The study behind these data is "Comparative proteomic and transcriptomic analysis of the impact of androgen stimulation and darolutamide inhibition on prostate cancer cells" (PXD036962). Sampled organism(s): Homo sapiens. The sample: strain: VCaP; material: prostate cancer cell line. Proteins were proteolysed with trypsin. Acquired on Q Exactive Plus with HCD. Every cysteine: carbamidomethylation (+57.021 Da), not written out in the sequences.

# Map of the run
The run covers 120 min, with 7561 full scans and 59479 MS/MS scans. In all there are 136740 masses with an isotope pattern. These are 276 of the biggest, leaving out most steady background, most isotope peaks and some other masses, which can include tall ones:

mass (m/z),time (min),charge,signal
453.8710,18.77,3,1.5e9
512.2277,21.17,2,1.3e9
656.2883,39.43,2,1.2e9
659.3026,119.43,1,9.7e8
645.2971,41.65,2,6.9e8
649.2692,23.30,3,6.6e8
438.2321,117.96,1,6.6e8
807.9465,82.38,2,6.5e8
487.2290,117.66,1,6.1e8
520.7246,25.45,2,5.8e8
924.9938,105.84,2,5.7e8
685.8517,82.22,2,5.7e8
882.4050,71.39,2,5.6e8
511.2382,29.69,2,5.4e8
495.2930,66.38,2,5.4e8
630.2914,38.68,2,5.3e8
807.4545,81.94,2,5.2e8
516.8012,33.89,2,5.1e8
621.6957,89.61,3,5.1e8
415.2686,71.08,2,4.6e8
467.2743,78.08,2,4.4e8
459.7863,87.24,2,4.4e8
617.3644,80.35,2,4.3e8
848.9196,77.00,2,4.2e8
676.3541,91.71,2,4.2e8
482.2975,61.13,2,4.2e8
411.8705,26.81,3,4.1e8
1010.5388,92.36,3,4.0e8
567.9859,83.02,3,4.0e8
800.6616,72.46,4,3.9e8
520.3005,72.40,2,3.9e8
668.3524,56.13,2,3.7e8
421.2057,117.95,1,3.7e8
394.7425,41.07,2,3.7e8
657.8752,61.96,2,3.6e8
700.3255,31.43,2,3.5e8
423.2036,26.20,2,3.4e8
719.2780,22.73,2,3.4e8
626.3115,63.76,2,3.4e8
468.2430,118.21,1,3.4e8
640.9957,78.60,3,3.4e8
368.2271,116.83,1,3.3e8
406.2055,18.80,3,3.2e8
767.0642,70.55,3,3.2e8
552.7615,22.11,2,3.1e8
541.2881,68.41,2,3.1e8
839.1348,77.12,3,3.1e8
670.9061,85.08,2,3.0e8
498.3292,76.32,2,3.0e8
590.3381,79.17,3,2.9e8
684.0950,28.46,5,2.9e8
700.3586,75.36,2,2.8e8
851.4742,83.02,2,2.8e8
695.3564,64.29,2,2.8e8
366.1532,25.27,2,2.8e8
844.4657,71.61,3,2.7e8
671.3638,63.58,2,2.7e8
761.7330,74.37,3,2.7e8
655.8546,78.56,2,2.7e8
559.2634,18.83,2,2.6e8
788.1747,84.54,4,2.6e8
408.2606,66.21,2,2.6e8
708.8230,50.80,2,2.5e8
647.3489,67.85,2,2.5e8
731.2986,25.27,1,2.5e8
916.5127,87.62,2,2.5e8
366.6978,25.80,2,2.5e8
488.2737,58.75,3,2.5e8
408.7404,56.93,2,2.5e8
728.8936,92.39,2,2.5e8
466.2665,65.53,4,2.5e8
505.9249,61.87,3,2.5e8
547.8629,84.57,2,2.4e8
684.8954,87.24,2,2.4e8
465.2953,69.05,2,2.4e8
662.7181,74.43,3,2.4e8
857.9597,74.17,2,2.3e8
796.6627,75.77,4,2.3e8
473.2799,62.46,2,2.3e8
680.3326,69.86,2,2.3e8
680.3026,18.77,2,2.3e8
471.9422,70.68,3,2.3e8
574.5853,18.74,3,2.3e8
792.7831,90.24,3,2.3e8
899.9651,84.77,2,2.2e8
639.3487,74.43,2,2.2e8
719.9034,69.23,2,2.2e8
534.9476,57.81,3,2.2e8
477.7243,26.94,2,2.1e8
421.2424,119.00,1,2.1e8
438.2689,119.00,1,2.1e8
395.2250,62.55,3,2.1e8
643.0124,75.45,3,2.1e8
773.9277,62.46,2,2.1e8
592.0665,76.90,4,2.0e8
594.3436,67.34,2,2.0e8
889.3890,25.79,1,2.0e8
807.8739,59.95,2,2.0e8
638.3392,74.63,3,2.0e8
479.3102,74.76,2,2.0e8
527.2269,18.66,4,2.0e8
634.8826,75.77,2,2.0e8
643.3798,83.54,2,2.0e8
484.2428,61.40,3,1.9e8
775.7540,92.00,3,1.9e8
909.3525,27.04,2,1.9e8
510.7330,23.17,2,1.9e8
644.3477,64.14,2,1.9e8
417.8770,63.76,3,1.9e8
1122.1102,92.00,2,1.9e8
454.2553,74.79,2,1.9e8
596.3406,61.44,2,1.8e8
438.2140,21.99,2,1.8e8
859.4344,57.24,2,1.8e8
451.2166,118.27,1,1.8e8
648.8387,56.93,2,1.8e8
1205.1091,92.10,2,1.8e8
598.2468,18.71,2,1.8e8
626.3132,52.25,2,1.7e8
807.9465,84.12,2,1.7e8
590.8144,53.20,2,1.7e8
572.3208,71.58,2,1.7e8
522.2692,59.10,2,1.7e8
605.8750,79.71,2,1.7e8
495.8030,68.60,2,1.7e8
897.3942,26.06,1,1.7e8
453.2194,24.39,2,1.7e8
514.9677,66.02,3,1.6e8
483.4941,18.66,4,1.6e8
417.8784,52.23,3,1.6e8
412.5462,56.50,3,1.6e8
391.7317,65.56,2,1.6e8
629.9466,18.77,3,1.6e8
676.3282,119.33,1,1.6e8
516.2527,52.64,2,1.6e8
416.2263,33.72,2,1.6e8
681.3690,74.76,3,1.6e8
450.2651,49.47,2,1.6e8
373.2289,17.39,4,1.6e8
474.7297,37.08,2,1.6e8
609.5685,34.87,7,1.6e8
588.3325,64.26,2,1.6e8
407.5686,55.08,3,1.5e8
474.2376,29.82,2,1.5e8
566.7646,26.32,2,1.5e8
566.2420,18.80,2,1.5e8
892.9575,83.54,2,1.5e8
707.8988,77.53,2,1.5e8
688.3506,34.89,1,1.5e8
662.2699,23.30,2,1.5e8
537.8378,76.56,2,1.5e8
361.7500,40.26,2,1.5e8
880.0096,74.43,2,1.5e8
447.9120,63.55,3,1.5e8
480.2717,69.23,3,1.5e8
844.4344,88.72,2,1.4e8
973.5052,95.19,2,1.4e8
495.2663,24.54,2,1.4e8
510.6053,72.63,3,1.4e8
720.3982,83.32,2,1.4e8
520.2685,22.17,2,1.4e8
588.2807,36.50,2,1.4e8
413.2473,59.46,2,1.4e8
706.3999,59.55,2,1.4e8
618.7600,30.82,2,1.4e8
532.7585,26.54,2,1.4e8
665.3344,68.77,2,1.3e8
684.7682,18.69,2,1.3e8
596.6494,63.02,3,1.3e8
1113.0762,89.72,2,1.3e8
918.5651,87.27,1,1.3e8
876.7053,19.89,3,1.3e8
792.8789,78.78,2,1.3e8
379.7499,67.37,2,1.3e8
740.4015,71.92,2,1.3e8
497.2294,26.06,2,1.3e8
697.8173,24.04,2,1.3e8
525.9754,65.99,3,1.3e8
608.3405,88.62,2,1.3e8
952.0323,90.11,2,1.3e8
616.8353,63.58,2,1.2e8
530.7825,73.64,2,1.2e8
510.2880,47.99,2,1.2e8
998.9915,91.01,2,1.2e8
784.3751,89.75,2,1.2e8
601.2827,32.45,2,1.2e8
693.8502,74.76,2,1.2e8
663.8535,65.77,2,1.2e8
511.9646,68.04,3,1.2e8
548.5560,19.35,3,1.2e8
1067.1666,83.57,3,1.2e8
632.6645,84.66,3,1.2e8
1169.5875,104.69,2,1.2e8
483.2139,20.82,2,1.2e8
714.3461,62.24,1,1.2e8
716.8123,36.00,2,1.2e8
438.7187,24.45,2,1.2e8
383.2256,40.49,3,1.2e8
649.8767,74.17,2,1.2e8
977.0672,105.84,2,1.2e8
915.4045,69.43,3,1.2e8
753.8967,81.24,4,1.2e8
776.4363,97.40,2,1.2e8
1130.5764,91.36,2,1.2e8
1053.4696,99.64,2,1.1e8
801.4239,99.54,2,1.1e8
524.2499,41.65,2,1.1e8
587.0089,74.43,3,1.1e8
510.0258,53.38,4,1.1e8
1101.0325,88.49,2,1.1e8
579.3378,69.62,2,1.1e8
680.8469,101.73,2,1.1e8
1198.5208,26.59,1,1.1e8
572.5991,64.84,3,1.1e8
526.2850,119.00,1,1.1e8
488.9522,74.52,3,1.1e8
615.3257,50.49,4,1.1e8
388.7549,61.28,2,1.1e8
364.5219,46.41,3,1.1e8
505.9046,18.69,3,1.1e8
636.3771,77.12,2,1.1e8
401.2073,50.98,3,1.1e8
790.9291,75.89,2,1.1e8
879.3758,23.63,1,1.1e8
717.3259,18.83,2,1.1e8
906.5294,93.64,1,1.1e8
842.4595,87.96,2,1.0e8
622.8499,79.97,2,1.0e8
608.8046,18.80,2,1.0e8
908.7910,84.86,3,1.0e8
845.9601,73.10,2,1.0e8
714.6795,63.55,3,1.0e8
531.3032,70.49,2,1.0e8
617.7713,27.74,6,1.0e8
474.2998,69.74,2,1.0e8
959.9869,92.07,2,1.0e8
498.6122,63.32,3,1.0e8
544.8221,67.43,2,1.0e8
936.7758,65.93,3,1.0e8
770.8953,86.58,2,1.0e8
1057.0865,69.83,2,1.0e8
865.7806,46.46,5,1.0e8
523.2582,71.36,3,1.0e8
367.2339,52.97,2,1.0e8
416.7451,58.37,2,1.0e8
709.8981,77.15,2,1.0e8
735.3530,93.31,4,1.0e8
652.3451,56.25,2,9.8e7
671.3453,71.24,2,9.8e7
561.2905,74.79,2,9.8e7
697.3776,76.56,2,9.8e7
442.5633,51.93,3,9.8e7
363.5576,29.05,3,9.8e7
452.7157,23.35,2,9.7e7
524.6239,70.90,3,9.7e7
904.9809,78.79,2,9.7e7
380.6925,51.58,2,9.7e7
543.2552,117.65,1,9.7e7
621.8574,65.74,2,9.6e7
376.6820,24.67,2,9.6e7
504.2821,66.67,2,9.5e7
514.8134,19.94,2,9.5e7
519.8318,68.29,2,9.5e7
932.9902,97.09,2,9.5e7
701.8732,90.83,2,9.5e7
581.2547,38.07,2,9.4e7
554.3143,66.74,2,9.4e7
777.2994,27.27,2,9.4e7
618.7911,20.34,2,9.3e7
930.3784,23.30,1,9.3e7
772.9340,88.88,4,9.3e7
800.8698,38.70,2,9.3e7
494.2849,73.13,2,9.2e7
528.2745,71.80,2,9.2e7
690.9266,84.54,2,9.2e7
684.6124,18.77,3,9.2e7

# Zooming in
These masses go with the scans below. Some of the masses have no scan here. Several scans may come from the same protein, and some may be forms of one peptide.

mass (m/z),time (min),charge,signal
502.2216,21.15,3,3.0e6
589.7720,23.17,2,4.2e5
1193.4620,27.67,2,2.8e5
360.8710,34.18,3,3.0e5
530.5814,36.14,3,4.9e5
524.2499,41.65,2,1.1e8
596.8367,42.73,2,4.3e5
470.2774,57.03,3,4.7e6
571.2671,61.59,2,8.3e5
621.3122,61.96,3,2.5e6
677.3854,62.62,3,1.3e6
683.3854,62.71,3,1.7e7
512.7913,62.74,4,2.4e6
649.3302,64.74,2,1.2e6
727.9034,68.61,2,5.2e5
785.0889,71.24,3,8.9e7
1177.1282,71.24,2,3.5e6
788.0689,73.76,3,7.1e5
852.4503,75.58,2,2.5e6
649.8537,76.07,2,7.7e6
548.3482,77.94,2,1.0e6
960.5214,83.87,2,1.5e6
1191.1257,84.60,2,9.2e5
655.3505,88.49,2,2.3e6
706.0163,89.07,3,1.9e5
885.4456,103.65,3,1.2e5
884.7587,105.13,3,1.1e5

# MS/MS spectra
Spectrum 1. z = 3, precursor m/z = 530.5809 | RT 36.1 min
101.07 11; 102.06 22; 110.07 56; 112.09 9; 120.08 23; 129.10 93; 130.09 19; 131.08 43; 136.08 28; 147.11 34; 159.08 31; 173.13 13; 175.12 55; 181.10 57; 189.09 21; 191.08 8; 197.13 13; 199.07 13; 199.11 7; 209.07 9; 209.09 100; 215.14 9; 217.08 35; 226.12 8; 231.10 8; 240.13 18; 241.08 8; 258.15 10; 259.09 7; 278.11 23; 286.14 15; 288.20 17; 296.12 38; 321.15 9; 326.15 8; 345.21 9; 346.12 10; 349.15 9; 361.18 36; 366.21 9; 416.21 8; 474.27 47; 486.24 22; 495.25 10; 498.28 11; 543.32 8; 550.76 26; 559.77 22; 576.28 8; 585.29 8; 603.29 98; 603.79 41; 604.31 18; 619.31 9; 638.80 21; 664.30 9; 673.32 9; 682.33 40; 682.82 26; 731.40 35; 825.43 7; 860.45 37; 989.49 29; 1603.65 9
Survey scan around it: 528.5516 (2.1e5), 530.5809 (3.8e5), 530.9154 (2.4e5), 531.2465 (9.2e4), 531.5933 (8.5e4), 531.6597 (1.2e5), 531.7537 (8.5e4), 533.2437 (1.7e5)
Top candidate: EPSASEEEKELGER, 0.99
Ion assignments:
- a1, 102.06
- immonium R-17, 112.09
- SA-28 internal, 131.08
- SA internal, 159.08
- y1, 175.12
- y3(2+), 181.10
- SE-28 internal, 189.09
- SE-18 internal, 199.07
- a2, 199.11
- b2-18, 209.09
- SE internal, 217.08
- EE-28 internal, 231.10
- EK-18 internal, 240.13
- EE-18 internal, 241.08
- EK internal, 258.15
- EE internal, 259.09
- a3, 286.14
- b3-18, 296.12
- SEE internal, 346.12
- y3, 361.18
- y6(2+), 366.21
- y4, 474.27
- y8-18(2+), 486.24
- y8(2+), 495.25
- y9-18(2+), 550.76
- y9(2+), 559.77
- y5-18, 585.29
- y11(2+), 638.80
- y12-18(2+), 673.32
- y12(2+), 682.33
- y6, 731.40
- y7, 860.45
- y8, 989.49

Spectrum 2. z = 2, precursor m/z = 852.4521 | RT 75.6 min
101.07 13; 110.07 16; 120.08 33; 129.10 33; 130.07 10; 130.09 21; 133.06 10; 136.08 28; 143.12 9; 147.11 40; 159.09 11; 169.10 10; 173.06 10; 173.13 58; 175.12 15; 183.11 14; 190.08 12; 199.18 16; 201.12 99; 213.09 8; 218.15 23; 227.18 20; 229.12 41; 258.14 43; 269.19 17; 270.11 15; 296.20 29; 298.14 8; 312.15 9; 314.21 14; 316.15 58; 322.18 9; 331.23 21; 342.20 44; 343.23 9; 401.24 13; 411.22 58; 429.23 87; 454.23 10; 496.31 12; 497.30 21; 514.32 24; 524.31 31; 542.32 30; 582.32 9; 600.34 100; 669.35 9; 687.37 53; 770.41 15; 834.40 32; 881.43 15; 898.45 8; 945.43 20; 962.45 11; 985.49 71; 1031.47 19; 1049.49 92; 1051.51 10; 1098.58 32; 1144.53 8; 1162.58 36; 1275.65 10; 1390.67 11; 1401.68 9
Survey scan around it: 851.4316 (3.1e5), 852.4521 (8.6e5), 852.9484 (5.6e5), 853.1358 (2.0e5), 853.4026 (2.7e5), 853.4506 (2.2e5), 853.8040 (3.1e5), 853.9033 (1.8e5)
Top candidate: LSLDLLSQM(+15.99)SPGDLAK, 0.99
Ion assignments:
- immonium Q, 101.07
- y1-18, 129.10
- y1-17, 130.09
- y1, 147.11
- GD internal, 173.06
- a2, 173.13
- b2-18, 183.11
- LL-28 internal, 199.18
- b2, 201.12
- y2, 218.15
- LL internal, 227.18
- LD internal, 229.12
- PGD internal, 270.11
- b3-18, 296.20
- SLD-18 internal, 298.14
- b3, 314.21
- SLD internal, 316.15
- y3, 331.23
- LDL internal, 342.20
- a4, 401.24
- b4-18, 411.22
- b4, 429.23
- PGDLA internal, 454.23
- a5, 514.32
- b5-18, 524.31
- b5, 542.32
- y6-18, 582.32
- y6, 600.34
- y7-18, 669.35
- y7, 687.37
- y8-64, 770.41
- y8, 834.40
- y9-17, 945.43
- y9, 962.45
- y10-64, 985.49
- y10, 1049.49
- y11-64, 1098.58
- y11, 1162.58
- y12, 1275.65

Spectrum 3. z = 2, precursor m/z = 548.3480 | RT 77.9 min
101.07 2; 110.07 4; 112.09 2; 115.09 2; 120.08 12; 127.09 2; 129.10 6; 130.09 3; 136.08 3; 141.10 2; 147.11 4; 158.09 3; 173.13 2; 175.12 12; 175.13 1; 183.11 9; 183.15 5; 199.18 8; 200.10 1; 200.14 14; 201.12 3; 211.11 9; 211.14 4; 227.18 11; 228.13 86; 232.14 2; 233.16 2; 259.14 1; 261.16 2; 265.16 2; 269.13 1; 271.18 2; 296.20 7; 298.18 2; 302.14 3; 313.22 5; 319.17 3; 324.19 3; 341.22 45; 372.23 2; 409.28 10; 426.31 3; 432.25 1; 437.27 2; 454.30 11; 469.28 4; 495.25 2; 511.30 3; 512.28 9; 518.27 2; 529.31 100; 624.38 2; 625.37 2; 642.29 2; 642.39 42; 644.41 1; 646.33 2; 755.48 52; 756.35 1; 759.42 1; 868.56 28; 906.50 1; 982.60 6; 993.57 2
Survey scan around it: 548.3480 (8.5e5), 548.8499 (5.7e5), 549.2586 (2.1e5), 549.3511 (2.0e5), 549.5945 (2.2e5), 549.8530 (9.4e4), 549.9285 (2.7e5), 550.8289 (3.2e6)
Top candidate: INILIPLSGR, 0.99
Ion assignments:
- immonium R-17, 112.09
- y1-17, 158.09
- LS-28 internal, 173.13
- y1, 175.12
- LS-18 internal, 183.11
- IP-28 internal, 183.15
- IL-28 internal, 199.18
- a2, 200.14
- LS internal, 201.12
- b2-17, 211.11
- IP internal, 211.14
- IL internal, 227.18
- b2, 228.13
- y2, 232.14
- y5(2+), 265.16
- PLS internal, 298.18
- y3-17, 302.14
- a3, 313.22
- y3, 319.17
- b3-17, 324.19
- b3, 341.22
- a4, 426.31
- b4-17, 437.27
- b4, 454.30
- y5-18, 511.30
- y5-17, 512.28
- y5, 529.31
- y6-18, 624.38
- y6-17, 625.37
- y6, 642.39
- y7, 755.48
- y8, 868.56
- y9, 982.60

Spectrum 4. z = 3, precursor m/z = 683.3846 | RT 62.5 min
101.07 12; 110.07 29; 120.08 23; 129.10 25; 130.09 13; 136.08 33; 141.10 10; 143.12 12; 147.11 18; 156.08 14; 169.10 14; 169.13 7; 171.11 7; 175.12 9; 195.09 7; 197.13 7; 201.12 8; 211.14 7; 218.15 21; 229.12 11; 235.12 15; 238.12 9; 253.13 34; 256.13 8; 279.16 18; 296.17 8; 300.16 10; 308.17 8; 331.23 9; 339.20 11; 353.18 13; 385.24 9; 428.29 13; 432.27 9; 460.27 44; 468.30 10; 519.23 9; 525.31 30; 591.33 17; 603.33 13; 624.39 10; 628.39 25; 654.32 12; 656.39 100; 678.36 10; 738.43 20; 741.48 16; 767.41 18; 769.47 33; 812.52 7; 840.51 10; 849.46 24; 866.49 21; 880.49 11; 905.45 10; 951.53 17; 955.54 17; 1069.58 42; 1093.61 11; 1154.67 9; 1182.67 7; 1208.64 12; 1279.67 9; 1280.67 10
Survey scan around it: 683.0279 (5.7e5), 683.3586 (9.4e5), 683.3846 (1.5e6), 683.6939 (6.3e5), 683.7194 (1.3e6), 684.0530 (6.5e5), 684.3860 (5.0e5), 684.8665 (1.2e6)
Top candidate: RFGVPVIADGGIQNVGHIAK, 0.99
Ion assignments:
- immonium Q, 101.07
- immonium H, 110.07
- immonium F, 120.08
- y1-18, 129.10
- y1-17, 130.09
- GI-28 internal, 143.12
- y1, 147.11
- VP-28 internal, 169.13
- GI internal, 171.11
- GH internal, 195.09
- VP internal, 197.13
- y2-17, 201.12
- y2, 218.15
- b5(2+), 279.16
- IAD internal, 300.16
- GHI internal, 308.17
- y3, 331.23
- b7(2+), 385.24
- a4, 432.27
- b4, 460.27
- y4, 468.30
- y5, 525.31
- y6, 624.39
- a6, 628.39
- b6, 656.39
- y7, 738.43
- a7, 741.48
- b7, 769.47
- a8, 812.52
- b8, 840.51
- y8-17, 849.46
- y8, 866.49
- b19(2+), 951.53
- b9, 955.54
- b11, 1069.58
- y11, 1093.61
- a12, 1154.67
- b12, 1182.67
- y12, 1208.64
- y13, 1279.67
- y13+i, 1280.67

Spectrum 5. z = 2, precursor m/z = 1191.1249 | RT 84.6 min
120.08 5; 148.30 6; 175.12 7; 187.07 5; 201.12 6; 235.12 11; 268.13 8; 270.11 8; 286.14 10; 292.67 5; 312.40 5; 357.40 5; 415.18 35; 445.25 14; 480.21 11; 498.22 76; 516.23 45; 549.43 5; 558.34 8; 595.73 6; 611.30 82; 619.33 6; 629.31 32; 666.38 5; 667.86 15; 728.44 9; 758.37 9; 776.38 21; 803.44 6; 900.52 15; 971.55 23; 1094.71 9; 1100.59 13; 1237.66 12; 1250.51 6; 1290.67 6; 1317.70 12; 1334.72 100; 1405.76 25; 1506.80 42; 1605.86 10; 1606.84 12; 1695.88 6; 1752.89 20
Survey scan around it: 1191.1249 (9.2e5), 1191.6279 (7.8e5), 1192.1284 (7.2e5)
Top candidate: (+27.99)-ISGETIFVTAPHEATAGIIGVNR, 0.90
Ion assignments:
- immonium F, 120.08
- y1, 175.12
- GE internal, 187.07
- a2, 201.12
- PH internal, 235.12
- b3-18, 268.13
- b3, 286.14
- b4, 415.18
- y4, 445.25
- b5-18, 498.22
- b5, 516.23
- y5, 558.34
- b6-18, 611.30
- y12(2+), 619.33
- b6, 629.31
- y13(2+), 667.86
- y7, 728.44
- b7-18, 758.37
- b7, 776.38
- y16(2+), 803.44
- y9, 900.52
- y10, 971.55
- y11, 1100.59
- y12, 1237.66
- y13-17, 1317.70
- y13, 1334.72
- y14, 1405.76
- y15, 1506.80
- y16, 1605.86

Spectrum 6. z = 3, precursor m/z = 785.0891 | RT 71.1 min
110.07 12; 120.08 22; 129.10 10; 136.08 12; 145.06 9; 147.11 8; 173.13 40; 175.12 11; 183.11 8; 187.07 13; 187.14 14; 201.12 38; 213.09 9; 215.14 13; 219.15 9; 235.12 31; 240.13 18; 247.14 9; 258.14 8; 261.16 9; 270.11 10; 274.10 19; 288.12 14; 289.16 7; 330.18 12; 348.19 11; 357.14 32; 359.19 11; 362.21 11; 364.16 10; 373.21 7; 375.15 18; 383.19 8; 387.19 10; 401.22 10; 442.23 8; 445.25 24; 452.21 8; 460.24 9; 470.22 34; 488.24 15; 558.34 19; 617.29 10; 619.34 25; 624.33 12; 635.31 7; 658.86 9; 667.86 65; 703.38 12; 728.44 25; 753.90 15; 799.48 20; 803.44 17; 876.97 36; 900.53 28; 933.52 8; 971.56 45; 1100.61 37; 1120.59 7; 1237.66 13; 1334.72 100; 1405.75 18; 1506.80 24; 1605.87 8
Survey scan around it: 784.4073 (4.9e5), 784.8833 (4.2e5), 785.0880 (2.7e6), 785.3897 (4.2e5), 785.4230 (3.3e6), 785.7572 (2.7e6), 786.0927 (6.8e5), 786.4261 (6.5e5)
Compared with scan 5, this peptide measures about 27.99 Da lighter. Shared peaks include scan 5's y12, y12(2+), y13, y13(2+), y14, y15, y16 and y16(2+). Shifted by that mass: that scan's b3 to 258.14, b4 to 387.19, b5 to 488.24.
Top candidate: ISGETIFVTAPHEATAGIIGVNR, 0.99
Ion assignments:
- immonium H, 110.07
- immonium F, 120.08
- SG internal, 145.06
- a2, 173.13
- y1, 175.12
- b2-18, 183.11
- GE internal, 187.07
- TI-28 internal, 187.14
- b2, 201.12
- TI internal, 215.14
- FV-28 internal, 219.15
- PH internal, 235.12
- b3-18, 240.13
- FV internal, 247.14
- b3, 258.14
- IF internal, 261.16
- GET-18 internal, 270.11
- SGE internal, 274.10
- GET internal, 288.12
- y2, 289.16
- FVT-18 internal, 330.18
- FVT internal, 348.19
- a4, 359.19
- TIF internal, 362.21
- PHE internal, 364.16
- SGET internal, 375.15
- b4, 387.19
- y4, 445.25
- a5, 460.24
- b5-18, 470.22
- b5, 488.24
- y5, 558.34
- y12(2+), 619.34
- y13-18(2+), 658.86
- y13(2+), 667.86
- y14(2+), 703.38
- y7, 728.44
- y15(2+), 753.90
- y8, 799.48
- y16(2+), 803.44
- y17(2+), 876.97
- y9, 900.53
- y18(2+), 933.52
- y10, 971.56
- y11, 1100.61
- y22(2+), 1120.59
- y12, 1237.66
- y13, 1334.72
- y14, 1405.75
- y15, 1506.80
- y16, 1605.87

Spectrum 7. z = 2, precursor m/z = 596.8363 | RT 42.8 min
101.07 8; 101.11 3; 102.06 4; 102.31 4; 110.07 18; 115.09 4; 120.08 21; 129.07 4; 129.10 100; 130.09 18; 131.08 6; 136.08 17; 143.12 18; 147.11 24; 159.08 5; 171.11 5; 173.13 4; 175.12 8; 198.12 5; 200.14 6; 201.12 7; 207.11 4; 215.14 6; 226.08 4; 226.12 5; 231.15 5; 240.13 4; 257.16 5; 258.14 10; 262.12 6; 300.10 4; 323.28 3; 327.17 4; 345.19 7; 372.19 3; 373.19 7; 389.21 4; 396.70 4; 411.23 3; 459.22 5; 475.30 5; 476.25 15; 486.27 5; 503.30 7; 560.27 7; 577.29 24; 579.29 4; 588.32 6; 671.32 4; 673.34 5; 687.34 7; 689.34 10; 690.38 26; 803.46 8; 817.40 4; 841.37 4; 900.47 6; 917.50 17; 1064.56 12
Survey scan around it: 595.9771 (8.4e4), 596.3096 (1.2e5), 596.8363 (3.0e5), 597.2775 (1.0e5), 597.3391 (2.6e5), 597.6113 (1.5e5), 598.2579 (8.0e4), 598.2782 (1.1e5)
Top candidate: KFNILTSNQK, 0.99
Ion assignments:
- immonium Q, 101.07
- a1, 101.11
- immonium F, 120.08
- y1-18, 129.10
- y1-17, 130.09
- y1, 147.11
- LT internal, 215.14
- y2-18, 257.16
- y2-17, 258.14
- FN internal, 262.12
- y3-17, 372.19
- b3-17, 373.19
- y3, 389.21
- y4-17, 459.22
- a4, 475.30
- y4, 476.25
- b4-17, 486.27
- b4, 503.30
- y5-17, 560.27
- y5, 577.29
- precursor-17(2+), 588.32
- y6-17, 673.34
- y6, 690.38
- y7, 803.46
- y8-17, 900.47
- y8, 917.50
- y9, 1064.56

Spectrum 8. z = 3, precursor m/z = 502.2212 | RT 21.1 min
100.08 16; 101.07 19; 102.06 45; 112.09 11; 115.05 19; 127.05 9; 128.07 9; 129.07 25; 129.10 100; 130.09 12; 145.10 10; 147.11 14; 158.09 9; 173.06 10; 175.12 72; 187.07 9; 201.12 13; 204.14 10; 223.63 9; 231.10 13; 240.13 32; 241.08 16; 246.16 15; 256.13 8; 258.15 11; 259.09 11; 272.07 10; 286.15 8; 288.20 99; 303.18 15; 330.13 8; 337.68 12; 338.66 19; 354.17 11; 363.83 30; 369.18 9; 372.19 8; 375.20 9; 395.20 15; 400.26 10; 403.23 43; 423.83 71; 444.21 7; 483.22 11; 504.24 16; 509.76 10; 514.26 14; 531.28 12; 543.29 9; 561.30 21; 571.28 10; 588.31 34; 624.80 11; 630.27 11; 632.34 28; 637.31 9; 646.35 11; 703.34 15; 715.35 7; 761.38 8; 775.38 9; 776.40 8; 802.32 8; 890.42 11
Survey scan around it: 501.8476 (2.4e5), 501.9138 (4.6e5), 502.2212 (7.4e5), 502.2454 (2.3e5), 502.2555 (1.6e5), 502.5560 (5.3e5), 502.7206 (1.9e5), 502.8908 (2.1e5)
Top candidate: GGEKEEGDDGQDLR, 0.99
Ion assignments:
- immonium Q, 101.07
- immonium E, 102.06
- immonium R-17, 112.09
- b2, 115.05
- y1-17, 158.09
- y1, 175.12
- y5-17(2+), 286.15
- y2, 288.20
- b4, 372.19
- y3, 403.23
- b5-18, 483.22
- y4-17, 514.26
- y4, 531.28
- y5-17, 571.28
- y5, 588.31
- b6, 630.27
- y6, 703.34
- b8, 802.32

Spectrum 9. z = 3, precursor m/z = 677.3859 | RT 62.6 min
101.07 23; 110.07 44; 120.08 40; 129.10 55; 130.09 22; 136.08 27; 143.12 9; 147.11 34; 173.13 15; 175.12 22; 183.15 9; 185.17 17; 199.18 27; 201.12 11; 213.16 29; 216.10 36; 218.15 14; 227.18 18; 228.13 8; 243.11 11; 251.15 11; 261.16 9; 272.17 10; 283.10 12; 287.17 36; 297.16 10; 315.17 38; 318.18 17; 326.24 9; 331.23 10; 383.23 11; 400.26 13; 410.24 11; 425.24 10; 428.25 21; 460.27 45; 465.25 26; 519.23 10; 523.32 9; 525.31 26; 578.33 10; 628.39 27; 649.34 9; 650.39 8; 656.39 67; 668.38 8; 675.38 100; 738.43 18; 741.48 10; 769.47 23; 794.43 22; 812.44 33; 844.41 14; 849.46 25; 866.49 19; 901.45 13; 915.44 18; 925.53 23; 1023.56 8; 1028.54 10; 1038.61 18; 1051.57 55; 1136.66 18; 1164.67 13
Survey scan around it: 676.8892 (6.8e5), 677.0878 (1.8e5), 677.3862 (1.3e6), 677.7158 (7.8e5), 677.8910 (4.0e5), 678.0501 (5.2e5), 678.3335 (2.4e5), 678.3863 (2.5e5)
Compared with scan 4, this peptide measures about 18.00 Da lighter. Recurring here: scan 4's b6, b7, y1, y2, y3, y5, y7 and y8. Moved by the same mass: scan 4's b11 to 1051.57, b12 to 1164.67.
Top candidate: RFGVPVIAD(-18.01)GGIQNVGHIAK, 0.85
Ion assignments:
- immonium Q, 101.07
- immonium H, 110.07
- immonium F, 120.08
- y1-18, 129.10
- y1-17, 130.09
- y1, 147.11
- y2-17, 201.12
- y2, 218.15
- GGI internal, 228.13
- AD(-18.01)GG internal, 283.10
- y3, 331.23
- y8-17(2+), 425.24
- b4, 460.27
- y5, 525.31
- a6, 628.39
- b6, 656.39
- y7, 738.43
- a7, 741.48
- b7, 769.47
- y8-17, 849.46
- y8, 866.49
- b11, 1051.57
- a12, 1136.66
- b12, 1164.67

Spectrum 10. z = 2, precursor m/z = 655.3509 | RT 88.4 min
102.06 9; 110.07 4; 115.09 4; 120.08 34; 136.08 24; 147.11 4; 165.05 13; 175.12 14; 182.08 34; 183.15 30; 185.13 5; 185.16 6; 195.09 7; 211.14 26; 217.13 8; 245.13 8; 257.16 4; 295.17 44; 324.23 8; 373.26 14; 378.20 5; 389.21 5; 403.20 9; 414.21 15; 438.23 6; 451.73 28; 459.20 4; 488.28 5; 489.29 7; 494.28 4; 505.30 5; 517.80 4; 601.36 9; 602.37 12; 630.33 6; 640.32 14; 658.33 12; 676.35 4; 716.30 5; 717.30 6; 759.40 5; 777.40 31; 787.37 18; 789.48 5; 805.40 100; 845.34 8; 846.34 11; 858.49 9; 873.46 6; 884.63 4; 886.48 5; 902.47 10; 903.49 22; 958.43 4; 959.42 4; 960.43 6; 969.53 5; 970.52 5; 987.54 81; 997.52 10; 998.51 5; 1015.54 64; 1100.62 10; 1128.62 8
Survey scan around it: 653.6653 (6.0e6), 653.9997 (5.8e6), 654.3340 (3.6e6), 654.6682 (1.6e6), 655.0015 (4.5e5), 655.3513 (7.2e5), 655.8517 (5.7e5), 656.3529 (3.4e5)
Top candidate: EQRPFFPILY, 0.99
Ion assignments:
- a1, 102.06
- immonium F, 120.08
- immonium Y, 136.08
- y1, 182.08
- PI-28 internal, 183.15
- PI internal, 211.14
- PF-28 internal, 217.13
- PF internal, 245.13
- y2, 295.17
- PIL internal, 324.23
- b6(2+), 403.20
- b3, 414.21
- b7(2+), 451.73
- y4, 505.30
- b5-18, 640.32
- b5, 658.33
- a6, 777.40
- b6, 805.40
- b7, 902.47
- a8, 987.54
- b8-18, 997.52
- b8-17, 998.51
- b8, 1015.54
- a9, 1100.62
- b9, 1128.62

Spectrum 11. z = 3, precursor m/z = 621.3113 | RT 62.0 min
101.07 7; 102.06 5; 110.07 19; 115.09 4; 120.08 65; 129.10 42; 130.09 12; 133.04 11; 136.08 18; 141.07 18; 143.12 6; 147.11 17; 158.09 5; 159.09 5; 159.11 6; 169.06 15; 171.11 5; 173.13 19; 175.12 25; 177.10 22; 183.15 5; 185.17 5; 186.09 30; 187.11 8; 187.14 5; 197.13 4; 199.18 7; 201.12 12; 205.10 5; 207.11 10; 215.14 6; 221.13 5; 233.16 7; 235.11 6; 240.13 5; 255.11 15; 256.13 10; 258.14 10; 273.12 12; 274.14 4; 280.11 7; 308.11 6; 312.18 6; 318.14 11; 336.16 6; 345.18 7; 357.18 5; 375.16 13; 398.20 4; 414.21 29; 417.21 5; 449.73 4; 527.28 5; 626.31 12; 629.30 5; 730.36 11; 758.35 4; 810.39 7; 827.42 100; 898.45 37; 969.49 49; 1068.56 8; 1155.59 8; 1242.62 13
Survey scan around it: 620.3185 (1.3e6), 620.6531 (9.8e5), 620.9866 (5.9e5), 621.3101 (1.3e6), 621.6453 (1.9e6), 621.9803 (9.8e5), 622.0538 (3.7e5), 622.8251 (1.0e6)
Top candidate: ANSFTVSSVAAPSW(+31.99)LHR, 0.85
Ion assignments:
- immonium H, 110.07
- immonium F, 120.08
- VA-28 internal, 143.12
- a2, 158.09
- immonium W, 159.09
- VS-28 internal, 159.11
- b2-17, 169.06
- VA internal, 171.11
- TV-28 internal, 173.13
- y1, 175.12
- b2, 186.09
- VS internal, 187.11
- TV internal, 201.12
- SF-28 internal, 207.11
- SF internal, 235.11
- AAP internal, 240.13
- b3-18, 255.11
- APS internal, 256.13
- SVA internal, 258.14
- b3, 273.12
- VSS internal, 274.14
- y2, 312.18
- SFT-18 internal, 318.14
- SFT internal, 336.16
- SSVA internal, 345.18
- y5-17(2+), 357.18
- y6(2+), 414.21
- y7(2+), 449.73
- y4-17, 626.31
- y5, 730.36
- y6-17, 810.39
- y6, 827.42
- y7, 898.45
- y8, 969.49
- y9, 1068.56
- y10, 1155.59
- y11, 1242.62

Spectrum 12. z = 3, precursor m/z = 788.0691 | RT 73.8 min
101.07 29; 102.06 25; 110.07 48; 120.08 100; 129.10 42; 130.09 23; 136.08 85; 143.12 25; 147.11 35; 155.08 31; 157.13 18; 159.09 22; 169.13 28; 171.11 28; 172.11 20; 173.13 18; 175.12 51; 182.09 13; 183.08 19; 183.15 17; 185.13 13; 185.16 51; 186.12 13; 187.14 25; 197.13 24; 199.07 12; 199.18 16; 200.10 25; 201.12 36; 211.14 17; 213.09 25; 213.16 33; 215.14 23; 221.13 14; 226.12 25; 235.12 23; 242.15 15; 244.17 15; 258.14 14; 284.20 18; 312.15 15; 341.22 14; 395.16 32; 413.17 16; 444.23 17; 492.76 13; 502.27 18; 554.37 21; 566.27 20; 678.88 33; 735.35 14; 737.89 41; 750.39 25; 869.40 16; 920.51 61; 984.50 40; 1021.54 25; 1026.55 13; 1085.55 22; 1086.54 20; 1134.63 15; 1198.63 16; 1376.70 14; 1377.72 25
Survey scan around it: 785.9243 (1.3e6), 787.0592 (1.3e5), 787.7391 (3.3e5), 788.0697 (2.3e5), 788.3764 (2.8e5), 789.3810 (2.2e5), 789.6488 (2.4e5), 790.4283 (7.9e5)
Top candidate: QAETLTQDYIITPHALPM(+15.99)FR isolated at M+1, 0.99
Ion assignments:
- a1, 101.07
- immonium E, 102.06
- immonium H, 110.07
- immonium F, 120.08
- immonium Y, 136.08
- AL-28 internal, 157.13
- a2, 172.11
- y1, 175.12
- b2-18, 182.09
- b2-17, 183.08
- LP-28 internal, 183.15
- AL internal, 185.13
- TL-28 internal, 187.14
- TL-18 internal, 197.13
- b2, 200.10
- LP internal, 211.14
- TL internal, 215.14
- y3(2+), 235.12
- b4-17, 413.17
- y7(2+), 444.23
- y8(2+), 492.76
- y4-64, 502.27
- y4, 566.27
- y12(2+), 737.89
- y6, 750.39
- b8-18, 869.40
- y8-64, 920.51
- y8, 984.50
- y9, 1085.55
- y10, 1198.63
- b12, 1377.72

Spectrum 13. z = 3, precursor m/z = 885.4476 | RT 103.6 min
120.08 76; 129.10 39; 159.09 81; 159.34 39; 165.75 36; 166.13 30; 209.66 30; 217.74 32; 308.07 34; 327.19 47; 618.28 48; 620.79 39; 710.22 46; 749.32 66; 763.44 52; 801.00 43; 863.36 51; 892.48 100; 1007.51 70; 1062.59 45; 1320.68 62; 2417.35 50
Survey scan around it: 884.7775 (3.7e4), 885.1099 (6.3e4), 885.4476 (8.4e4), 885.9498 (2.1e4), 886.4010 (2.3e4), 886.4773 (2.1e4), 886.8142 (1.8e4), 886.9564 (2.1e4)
Top candidate: RGADFDSWGQLVEAIDEYQILAR isolated at M+2, 0.60
Ion assignments:
- immonium F, 120.08
- immonium W, 159.09
- b7, 749.32
- y6, 763.44
- y7, 892.48
- y8, 1007.51
- y11, 1320.68

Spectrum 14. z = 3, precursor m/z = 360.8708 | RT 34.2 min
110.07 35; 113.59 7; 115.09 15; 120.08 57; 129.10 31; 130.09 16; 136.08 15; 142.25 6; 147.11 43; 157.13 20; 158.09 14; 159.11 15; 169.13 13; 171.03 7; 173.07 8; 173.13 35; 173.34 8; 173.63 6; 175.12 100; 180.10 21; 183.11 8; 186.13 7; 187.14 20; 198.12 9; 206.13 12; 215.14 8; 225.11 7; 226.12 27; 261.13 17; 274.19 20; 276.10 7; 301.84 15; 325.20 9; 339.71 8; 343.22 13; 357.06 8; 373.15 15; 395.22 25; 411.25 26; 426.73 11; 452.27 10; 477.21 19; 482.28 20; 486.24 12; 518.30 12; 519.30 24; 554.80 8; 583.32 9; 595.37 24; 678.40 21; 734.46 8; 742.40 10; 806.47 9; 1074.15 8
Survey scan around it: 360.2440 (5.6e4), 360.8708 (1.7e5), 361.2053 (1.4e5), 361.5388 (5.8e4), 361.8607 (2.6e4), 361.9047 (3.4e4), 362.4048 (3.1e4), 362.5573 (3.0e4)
Top candidate: LPQM(+15.99)LAHVR, 0.99
Ion assignments:
- immonium H, 110.07
- y1-17, 158.09
- y1, 175.12
- y3(2+), 206.13
- y2, 274.19
- PQM(+15.99) internal, 373.15
- y3, 411.25
- y4, 482.28
- b4, 486.24
- y5, 595.37
- y6-64, 678.40
- y6, 742.40
- y7-64, 806.47

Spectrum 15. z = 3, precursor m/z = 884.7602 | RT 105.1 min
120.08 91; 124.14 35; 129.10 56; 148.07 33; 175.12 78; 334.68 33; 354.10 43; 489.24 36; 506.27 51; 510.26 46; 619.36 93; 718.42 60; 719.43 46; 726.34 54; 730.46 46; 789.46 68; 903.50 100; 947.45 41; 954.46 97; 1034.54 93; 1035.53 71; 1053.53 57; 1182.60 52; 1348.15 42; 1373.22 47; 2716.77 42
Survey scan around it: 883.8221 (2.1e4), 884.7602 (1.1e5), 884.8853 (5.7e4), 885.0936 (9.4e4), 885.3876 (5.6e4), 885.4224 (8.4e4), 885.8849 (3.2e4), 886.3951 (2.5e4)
Top candidate: STHALSEVEVESDSFMNAVLW(+31.99)LR, 0.85
Ion assignments:
- immonium F, 120.08
- y1, 175.12
- y3-17, 489.24
- y3, 506.27
- b5, 510.26
- y4, 619.36
- y5, 718.42
- b7, 726.34
- y6, 789.46
- y7, 903.50
- b9, 954.46
- y8, 1034.54
- b10-18, 1035.53
- b10, 1053.53

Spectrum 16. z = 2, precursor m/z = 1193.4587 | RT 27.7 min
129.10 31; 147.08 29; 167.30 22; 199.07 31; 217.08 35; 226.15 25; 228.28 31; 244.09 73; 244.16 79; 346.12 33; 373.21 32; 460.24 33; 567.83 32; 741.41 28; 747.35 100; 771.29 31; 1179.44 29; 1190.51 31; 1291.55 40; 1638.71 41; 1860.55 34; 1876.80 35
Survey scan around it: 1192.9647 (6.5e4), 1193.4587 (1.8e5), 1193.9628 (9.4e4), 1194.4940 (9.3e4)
Top candidate: NESEECTEDTDQAEGTESEPK isolated at M+1, 0.90
Ion assignments:
- y1-18, 129.10
- ES-18 internal, 199.07
- ES internal, 217.08
- y2-18, 226.15
- b2, 244.09
- y2, 244.16
- ESE internal, 346.12
- y3, 373.21
- y4, 460.24
- y7, 747.35
- y11, 1190.51
- y12, 1291.55

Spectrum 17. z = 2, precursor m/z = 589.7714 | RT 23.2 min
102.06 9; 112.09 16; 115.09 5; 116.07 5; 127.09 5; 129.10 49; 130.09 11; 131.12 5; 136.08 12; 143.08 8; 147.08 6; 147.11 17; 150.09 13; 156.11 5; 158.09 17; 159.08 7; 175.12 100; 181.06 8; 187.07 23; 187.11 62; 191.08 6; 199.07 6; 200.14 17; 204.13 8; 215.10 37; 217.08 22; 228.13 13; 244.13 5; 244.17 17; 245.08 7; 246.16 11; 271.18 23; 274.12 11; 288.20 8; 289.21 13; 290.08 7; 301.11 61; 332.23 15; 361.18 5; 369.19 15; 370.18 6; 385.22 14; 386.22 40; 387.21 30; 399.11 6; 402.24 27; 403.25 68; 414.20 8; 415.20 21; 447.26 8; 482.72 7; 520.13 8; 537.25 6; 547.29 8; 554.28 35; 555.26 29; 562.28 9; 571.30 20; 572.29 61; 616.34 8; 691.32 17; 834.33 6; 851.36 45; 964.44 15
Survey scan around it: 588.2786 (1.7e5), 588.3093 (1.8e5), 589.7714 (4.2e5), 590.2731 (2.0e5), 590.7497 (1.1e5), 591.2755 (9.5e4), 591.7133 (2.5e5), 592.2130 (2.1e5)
Top candidate: DVICEDDKGK, 0.99
Ion assignments:
- immonium E, 102.06
- y1-18, 129.10
- y1-17, 130.09
- y1, 147.11
- a2, 187.11
- y2, 204.13
- b2, 215.10
- y3, 332.23
- y4, 447.26
- y8(2+), 482.72
- CEDD internal, 520.13
- y5, 562.28
- y6, 691.32
- y7-17, 834.33
- y7, 851.36
- y8, 964.44

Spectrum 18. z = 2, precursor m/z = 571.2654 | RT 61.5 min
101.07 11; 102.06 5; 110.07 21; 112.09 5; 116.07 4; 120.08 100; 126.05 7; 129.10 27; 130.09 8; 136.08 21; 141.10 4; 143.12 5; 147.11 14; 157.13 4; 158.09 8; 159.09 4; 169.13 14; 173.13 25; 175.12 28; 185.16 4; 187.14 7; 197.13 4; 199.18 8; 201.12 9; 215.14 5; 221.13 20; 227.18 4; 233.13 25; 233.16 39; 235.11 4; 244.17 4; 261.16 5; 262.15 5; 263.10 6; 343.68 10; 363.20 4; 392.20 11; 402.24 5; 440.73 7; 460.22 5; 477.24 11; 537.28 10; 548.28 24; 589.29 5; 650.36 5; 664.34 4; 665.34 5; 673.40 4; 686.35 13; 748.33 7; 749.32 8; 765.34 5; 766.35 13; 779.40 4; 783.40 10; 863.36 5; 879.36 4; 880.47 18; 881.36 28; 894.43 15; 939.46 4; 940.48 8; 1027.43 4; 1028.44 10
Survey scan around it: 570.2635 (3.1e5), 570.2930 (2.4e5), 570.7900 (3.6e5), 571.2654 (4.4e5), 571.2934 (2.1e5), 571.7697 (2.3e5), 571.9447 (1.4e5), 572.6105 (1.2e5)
Top candidate: LFDW(+31.99)ANTSR, 0.90
Ion assignments:
- immonium R-17, 112.09
- immonium F, 120.08
- y1-17, 158.09
- immonium W, 159.09
- y1, 175.12
- a2, 233.16
- FD-28 internal, 235.11
- b2, 261.16
- y2, 262.15
- FD internal, 263.10
- y3, 363.20
- y4-17, 460.22
- y4, 477.24
- y5, 548.28
- y6-18, 748.33
- y6-17, 749.32
- y6, 766.35
- b7-17, 863.36
- y8, 1028.44

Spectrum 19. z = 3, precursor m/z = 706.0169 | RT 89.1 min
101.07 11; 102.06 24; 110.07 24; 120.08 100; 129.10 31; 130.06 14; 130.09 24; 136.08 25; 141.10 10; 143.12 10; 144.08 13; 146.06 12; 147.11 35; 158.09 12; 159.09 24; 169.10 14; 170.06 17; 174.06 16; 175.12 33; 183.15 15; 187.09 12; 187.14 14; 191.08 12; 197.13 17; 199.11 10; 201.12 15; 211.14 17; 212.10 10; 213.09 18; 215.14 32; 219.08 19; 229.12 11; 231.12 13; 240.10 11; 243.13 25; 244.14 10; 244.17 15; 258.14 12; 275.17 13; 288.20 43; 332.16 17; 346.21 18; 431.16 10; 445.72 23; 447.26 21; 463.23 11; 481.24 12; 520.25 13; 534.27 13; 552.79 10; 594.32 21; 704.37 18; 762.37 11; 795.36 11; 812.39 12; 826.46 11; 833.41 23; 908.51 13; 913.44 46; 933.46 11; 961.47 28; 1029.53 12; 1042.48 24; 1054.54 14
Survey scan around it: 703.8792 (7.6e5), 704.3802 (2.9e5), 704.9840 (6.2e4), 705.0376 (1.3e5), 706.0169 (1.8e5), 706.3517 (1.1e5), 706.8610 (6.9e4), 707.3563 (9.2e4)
Top candidate: APIDHGLEQLETW(+31.99)FTAGAK, 0.90
Ion assignments:
- immonium Q, 101.07
- immonium E, 102.06
- immonium H, 110.07
- immonium F, 120.08
- y1-18, 129.10
- y1-17, 130.09
- a2, 141.10
- y1, 147.11
- immonium W, 159.09
- b2, 169.10
- PI-28 internal, 183.15
- y2-17, 201.12
- PI internal, 211.14
- LE-28 internal, 215.14
- ID internal, 229.12
- LE internal, 243.13
- y3-17, 258.14
- y3, 275.17
- y4, 346.21
- y5, 447.26
- PIDH internal, 463.23
- b9(2+), 481.24
- PIDHG internal, 520.25
- b5, 534.27
- y6, 594.32
- b7, 704.37
- y7-17, 795.36
- y7, 812.39
- b8, 833.41
- y8, 913.44
- b9, 961.47
- y9, 1042.48

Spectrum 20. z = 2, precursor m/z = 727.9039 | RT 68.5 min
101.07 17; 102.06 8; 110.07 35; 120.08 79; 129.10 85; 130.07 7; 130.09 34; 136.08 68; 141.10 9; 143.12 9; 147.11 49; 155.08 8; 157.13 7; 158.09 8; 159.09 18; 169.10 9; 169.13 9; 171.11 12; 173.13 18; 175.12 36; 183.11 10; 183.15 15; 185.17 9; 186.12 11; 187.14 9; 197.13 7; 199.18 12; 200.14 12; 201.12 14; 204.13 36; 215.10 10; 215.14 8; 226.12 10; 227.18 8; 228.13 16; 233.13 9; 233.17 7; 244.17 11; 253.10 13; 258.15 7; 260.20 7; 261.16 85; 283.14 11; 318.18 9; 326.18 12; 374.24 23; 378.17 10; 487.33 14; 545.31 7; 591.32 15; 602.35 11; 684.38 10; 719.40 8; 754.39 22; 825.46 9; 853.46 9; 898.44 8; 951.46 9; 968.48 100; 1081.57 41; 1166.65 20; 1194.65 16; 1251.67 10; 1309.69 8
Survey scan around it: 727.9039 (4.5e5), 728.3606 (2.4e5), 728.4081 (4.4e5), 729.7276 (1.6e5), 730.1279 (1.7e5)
Top candidate: RSALYYVDLIGGK, 0.99
Ion assignments:
- y1-18, 129.10
- y1-17, 130.09
- immonium Y, 136.08
- IG-28 internal, 143.12
- y1, 147.11
- IG internal, 171.11
- y2-18, 186.12
- LI-28 internal, 199.18
- y2, 204.13
- VD internal, 215.10
- LI internal, 227.18
- IGG internal, 228.13
- y3, 261.16
- y4, 374.24
- YVD internal, 378.17
- y5, 487.33
- b5, 591.32
- y6, 602.35
- b6, 754.39
- a7, 825.46
- b7, 853.46
- b8-17, 951.46
- b8, 968.48
- b9, 1081.57
- a10, 1166.65
- b10, 1194.65
- b11, 1251.67

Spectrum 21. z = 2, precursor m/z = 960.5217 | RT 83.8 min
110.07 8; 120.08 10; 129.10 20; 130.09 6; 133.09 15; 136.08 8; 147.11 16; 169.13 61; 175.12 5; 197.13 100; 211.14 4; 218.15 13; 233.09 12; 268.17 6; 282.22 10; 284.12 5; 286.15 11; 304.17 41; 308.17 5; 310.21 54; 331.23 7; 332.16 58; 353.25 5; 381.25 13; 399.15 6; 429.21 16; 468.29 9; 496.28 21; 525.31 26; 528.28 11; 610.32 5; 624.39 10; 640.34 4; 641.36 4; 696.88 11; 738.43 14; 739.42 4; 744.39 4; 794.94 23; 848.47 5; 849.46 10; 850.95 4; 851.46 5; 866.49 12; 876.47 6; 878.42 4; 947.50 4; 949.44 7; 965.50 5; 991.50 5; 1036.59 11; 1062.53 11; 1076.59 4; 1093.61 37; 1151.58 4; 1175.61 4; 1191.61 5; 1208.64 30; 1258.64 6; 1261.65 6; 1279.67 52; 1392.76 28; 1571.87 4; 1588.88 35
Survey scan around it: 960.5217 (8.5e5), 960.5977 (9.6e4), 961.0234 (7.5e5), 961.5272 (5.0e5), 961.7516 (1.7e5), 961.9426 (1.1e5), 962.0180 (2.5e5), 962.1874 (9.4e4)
Relative to scan 4, the neutral mass is about 128.10 Da lighter. Shared peaks include scan 4's y4, y5, y6, y7, y8, y11, y12 and y13. Shifted by that mass: that scan's b4 to 332.16 (b3 here), b6 to 528.28 (b5 here), b7 to 641.36 (b6 here).
Top candidate: (+27.99)-FGVPVIADGGIQNVGHIAK, 0.85
Ion assignments:
- immonium H, 110.07
- immonium F, 120.08
- y1-18, 129.10
- y1-17, 130.09
- y1, 147.11
- VP-28 internal, 169.13
- VP internal, 197.13
- y2, 218.15
- b2, 233.09
- a3, 304.17
- GHI internal, 308.17
- PVI internal, 310.21
- y3, 331.23
- b3, 332.16
- PVIA internal, 381.25
- b4, 429.21
- y4, 468.29
- PVIAD internal, 496.28
- y5, 525.31
- b5, 528.28
- y6, 624.39
- y13(2+), 640.34
- b6, 641.36
- y14(2+), 696.88
- y7, 738.43
- y16(2+), 794.94
- y8-17, 849.46
- y8, 866.49
- y10, 1036.59
- y11-17, 1076.59
- y11, 1093.61
- y12-17, 1191.61
- y12, 1208.64
- y13, 1279.67
- y14, 1392.76
- y16, 1588.88

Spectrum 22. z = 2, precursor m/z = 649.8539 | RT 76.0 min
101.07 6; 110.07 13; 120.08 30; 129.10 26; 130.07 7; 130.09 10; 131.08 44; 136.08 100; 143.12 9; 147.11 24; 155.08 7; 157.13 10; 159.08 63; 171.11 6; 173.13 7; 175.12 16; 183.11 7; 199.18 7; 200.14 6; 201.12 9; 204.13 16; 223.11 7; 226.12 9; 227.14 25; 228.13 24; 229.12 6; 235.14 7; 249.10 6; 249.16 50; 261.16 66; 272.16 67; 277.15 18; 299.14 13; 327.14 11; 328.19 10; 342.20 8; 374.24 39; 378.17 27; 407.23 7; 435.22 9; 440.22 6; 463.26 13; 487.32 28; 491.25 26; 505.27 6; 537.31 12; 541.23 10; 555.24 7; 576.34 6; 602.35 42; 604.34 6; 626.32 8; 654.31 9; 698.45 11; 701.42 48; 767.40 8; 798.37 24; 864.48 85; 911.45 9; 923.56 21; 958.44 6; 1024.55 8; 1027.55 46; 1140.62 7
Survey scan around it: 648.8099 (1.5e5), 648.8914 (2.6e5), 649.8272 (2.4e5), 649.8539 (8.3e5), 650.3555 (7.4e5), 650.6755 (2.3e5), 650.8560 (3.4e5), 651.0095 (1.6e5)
Compared with scan 20, the neutral mass is about 156.10 Da lighter. Recurring here: scan 20's y1, y2, y3, y4, y5 and y6. Shifted by that mass: that scan's b5 to 435.22 (b4 here).
Top candidate: SALYYVDLIGGK, 0.99
Ion assignments:
- y1-18, 129.10
- y1-17, 130.09
- a2, 131.08
- immonium Y, 136.08
- IG-28 internal, 143.12
- y1, 147.11
- b2, 159.08
- IG internal, 171.11
- DL-28 internal, 201.12
- y2, 204.13
- IGG internal, 228.13
- DL internal, 229.12
- LY-28 internal, 249.16
- y3, 261.16
- b3, 272.16
- LY internal, 277.15
- YY-28 internal, 299.14
- YY internal, 327.14
- VDL internal, 328.19
- DLI internal, 342.20
- y4, 374.24
- YVD internal, 378.17
- a4, 407.23
- b4, 435.22
- LYY internal, 440.22
- y5, 487.32
- YVDL internal, 491.25
- y9-18(2+), 505.27
- YYVD internal, 541.23
- y6, 602.35
- y7, 701.42
- y8, 864.48
- y9, 1027.55

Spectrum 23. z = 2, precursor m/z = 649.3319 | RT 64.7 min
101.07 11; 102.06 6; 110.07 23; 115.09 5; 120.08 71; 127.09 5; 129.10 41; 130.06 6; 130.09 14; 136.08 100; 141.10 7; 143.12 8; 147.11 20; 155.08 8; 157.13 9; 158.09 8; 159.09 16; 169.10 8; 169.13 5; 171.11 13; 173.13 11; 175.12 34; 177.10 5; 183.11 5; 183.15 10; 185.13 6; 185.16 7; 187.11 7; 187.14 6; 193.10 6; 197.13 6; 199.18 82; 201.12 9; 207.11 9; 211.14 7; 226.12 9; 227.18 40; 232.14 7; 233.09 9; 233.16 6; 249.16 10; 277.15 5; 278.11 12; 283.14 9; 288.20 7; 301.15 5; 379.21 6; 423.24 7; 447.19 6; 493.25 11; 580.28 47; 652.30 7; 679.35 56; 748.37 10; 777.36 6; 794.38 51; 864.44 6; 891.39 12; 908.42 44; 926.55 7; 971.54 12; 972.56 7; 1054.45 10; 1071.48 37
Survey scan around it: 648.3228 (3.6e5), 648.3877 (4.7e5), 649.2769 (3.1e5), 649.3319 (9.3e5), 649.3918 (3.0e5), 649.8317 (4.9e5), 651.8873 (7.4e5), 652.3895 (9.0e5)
Top candidate: LLYNN(+0.98)VSNFGR, 0.99
Ion assignments:
- immonium F, 120.08
- immonium Y, 136.08
- y1-17, 158.09
- VS-18 internal, 169.10
- y1, 175.12
- VS internal, 187.11
- a2, 199.18
- b2, 227.18
- y2, 232.14
- LY-28 internal, 249.16
- LY internal, 277.15
- YN internal, 278.11
- VSN-18 internal, 283.14
- VSN internal, 301.15
- y3, 379.21
- y4, 493.25
- y5, 580.28
- y6, 679.35
- y7-17, 777.36
- y7, 794.38
- y8-17, 891.39
- y8, 908.42
- y9-17, 1054.45
- y9, 1071.48

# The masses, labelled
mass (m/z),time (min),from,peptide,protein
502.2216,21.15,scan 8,GGEKEEGDDGQDLR,AKAP13
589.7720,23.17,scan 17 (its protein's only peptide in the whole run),DVICEDDKGK,SKIL (rests on one peptide)
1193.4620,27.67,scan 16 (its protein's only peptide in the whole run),NESEECTEDTDQAEGTESEPK isolated at M+1,ZBTB20 (rests on one peptide)
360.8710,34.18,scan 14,LPQM(+15.99)LAHVR,LRSAM1
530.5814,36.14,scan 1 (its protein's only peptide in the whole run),EPSASEEEKELGER,RAD54B (rests on one peptide)
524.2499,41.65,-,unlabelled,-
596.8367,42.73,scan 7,KFNILTSNQK,STAT2
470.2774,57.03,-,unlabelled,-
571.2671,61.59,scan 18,LFDW(+31.99)ANTSR,ATAD3A (or a close relative)
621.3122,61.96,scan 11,ANSFTVSSVAAPSW(+31.99)LHR,HDLBP
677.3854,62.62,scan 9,RFGVPVIAD(-18.01)GGIQNVGHIAK,IMPDH2
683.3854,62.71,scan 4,RFGVPVIADGGIQNVGHIAK,IMPDH2
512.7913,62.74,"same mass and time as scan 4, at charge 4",RFGVPVIADGGIQNVGHIAK,IMPDH2
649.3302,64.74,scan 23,LLYNN(+0.98)VSNFGR,CLTC
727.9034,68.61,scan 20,RSALYYVDLIGGK,APEH
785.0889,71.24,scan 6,ISGETIFVTAPHEATAGIIGVNR,CLTC
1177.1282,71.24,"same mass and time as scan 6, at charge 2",ISGETIFVTAPHEATAGIIGVNR,CLTC
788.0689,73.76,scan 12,QAETLTQDYIITPHALPM(+15.99)FR isolated at M+1,WDR70
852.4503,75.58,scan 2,LSLDLLSQM(+15.99)SPGDLAK,LRSAM1
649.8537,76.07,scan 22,SALYYVDLIGGK,APEH
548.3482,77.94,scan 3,INILIPLSGR,CHSY1
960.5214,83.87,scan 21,(+27.99)-FGVPVIADGGIQNVGHIAK,IMPDH2
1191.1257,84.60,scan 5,(+27.99)-ISGETIFVTAPHEATAGIIGVNR,CLTC
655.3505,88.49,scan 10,EQRPFFPILY,SEC24A
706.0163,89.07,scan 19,APIDHGLEQLETW(+31.99)FTAGAK,STAT2
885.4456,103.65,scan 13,RGADFDSWGQLVEAIDEYQILAR isolated at M+2 (uncertain),"AIDA, if the peptide is right"
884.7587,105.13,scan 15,STHALSEVEVESDSFMNAVLW(+31.99)LR,APEH

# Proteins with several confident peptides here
- Scans 2 and 14: 2 peptides of E3 ubiquitin-protein ligase LRSAM1 (LRSAM1, Q6UWE0). These scans cover residues 165-173 and 595-610 of its 723 residues.
- Scans 4, 9 and 21: 2 peptides of Inosine-5'-monophosphate dehydrogenase 2 (IMPDH2, P12268). These scans cover residues 356-375 of its 514 residues.
- Scans 5, 6 and 23: 2 peptides of Clathrin heavy chain 1 (CLTC, Q00610). These scans cover residues 298-320 and 1216-1226 of its 1675 residues.
- Scans 7 and 19: 2 peptides of Signal transducer and activator of transcription 2 (STAT2, P52630). These scans cover residues 249-267 and 375-384 of its 851 residues.
- Scans 15, 20 and 22: 3 peptides of Acylamino-acid-releasing enzyme (APEH, P13798). These scans cover residues 279-291 and 705-727 of its 732 residues.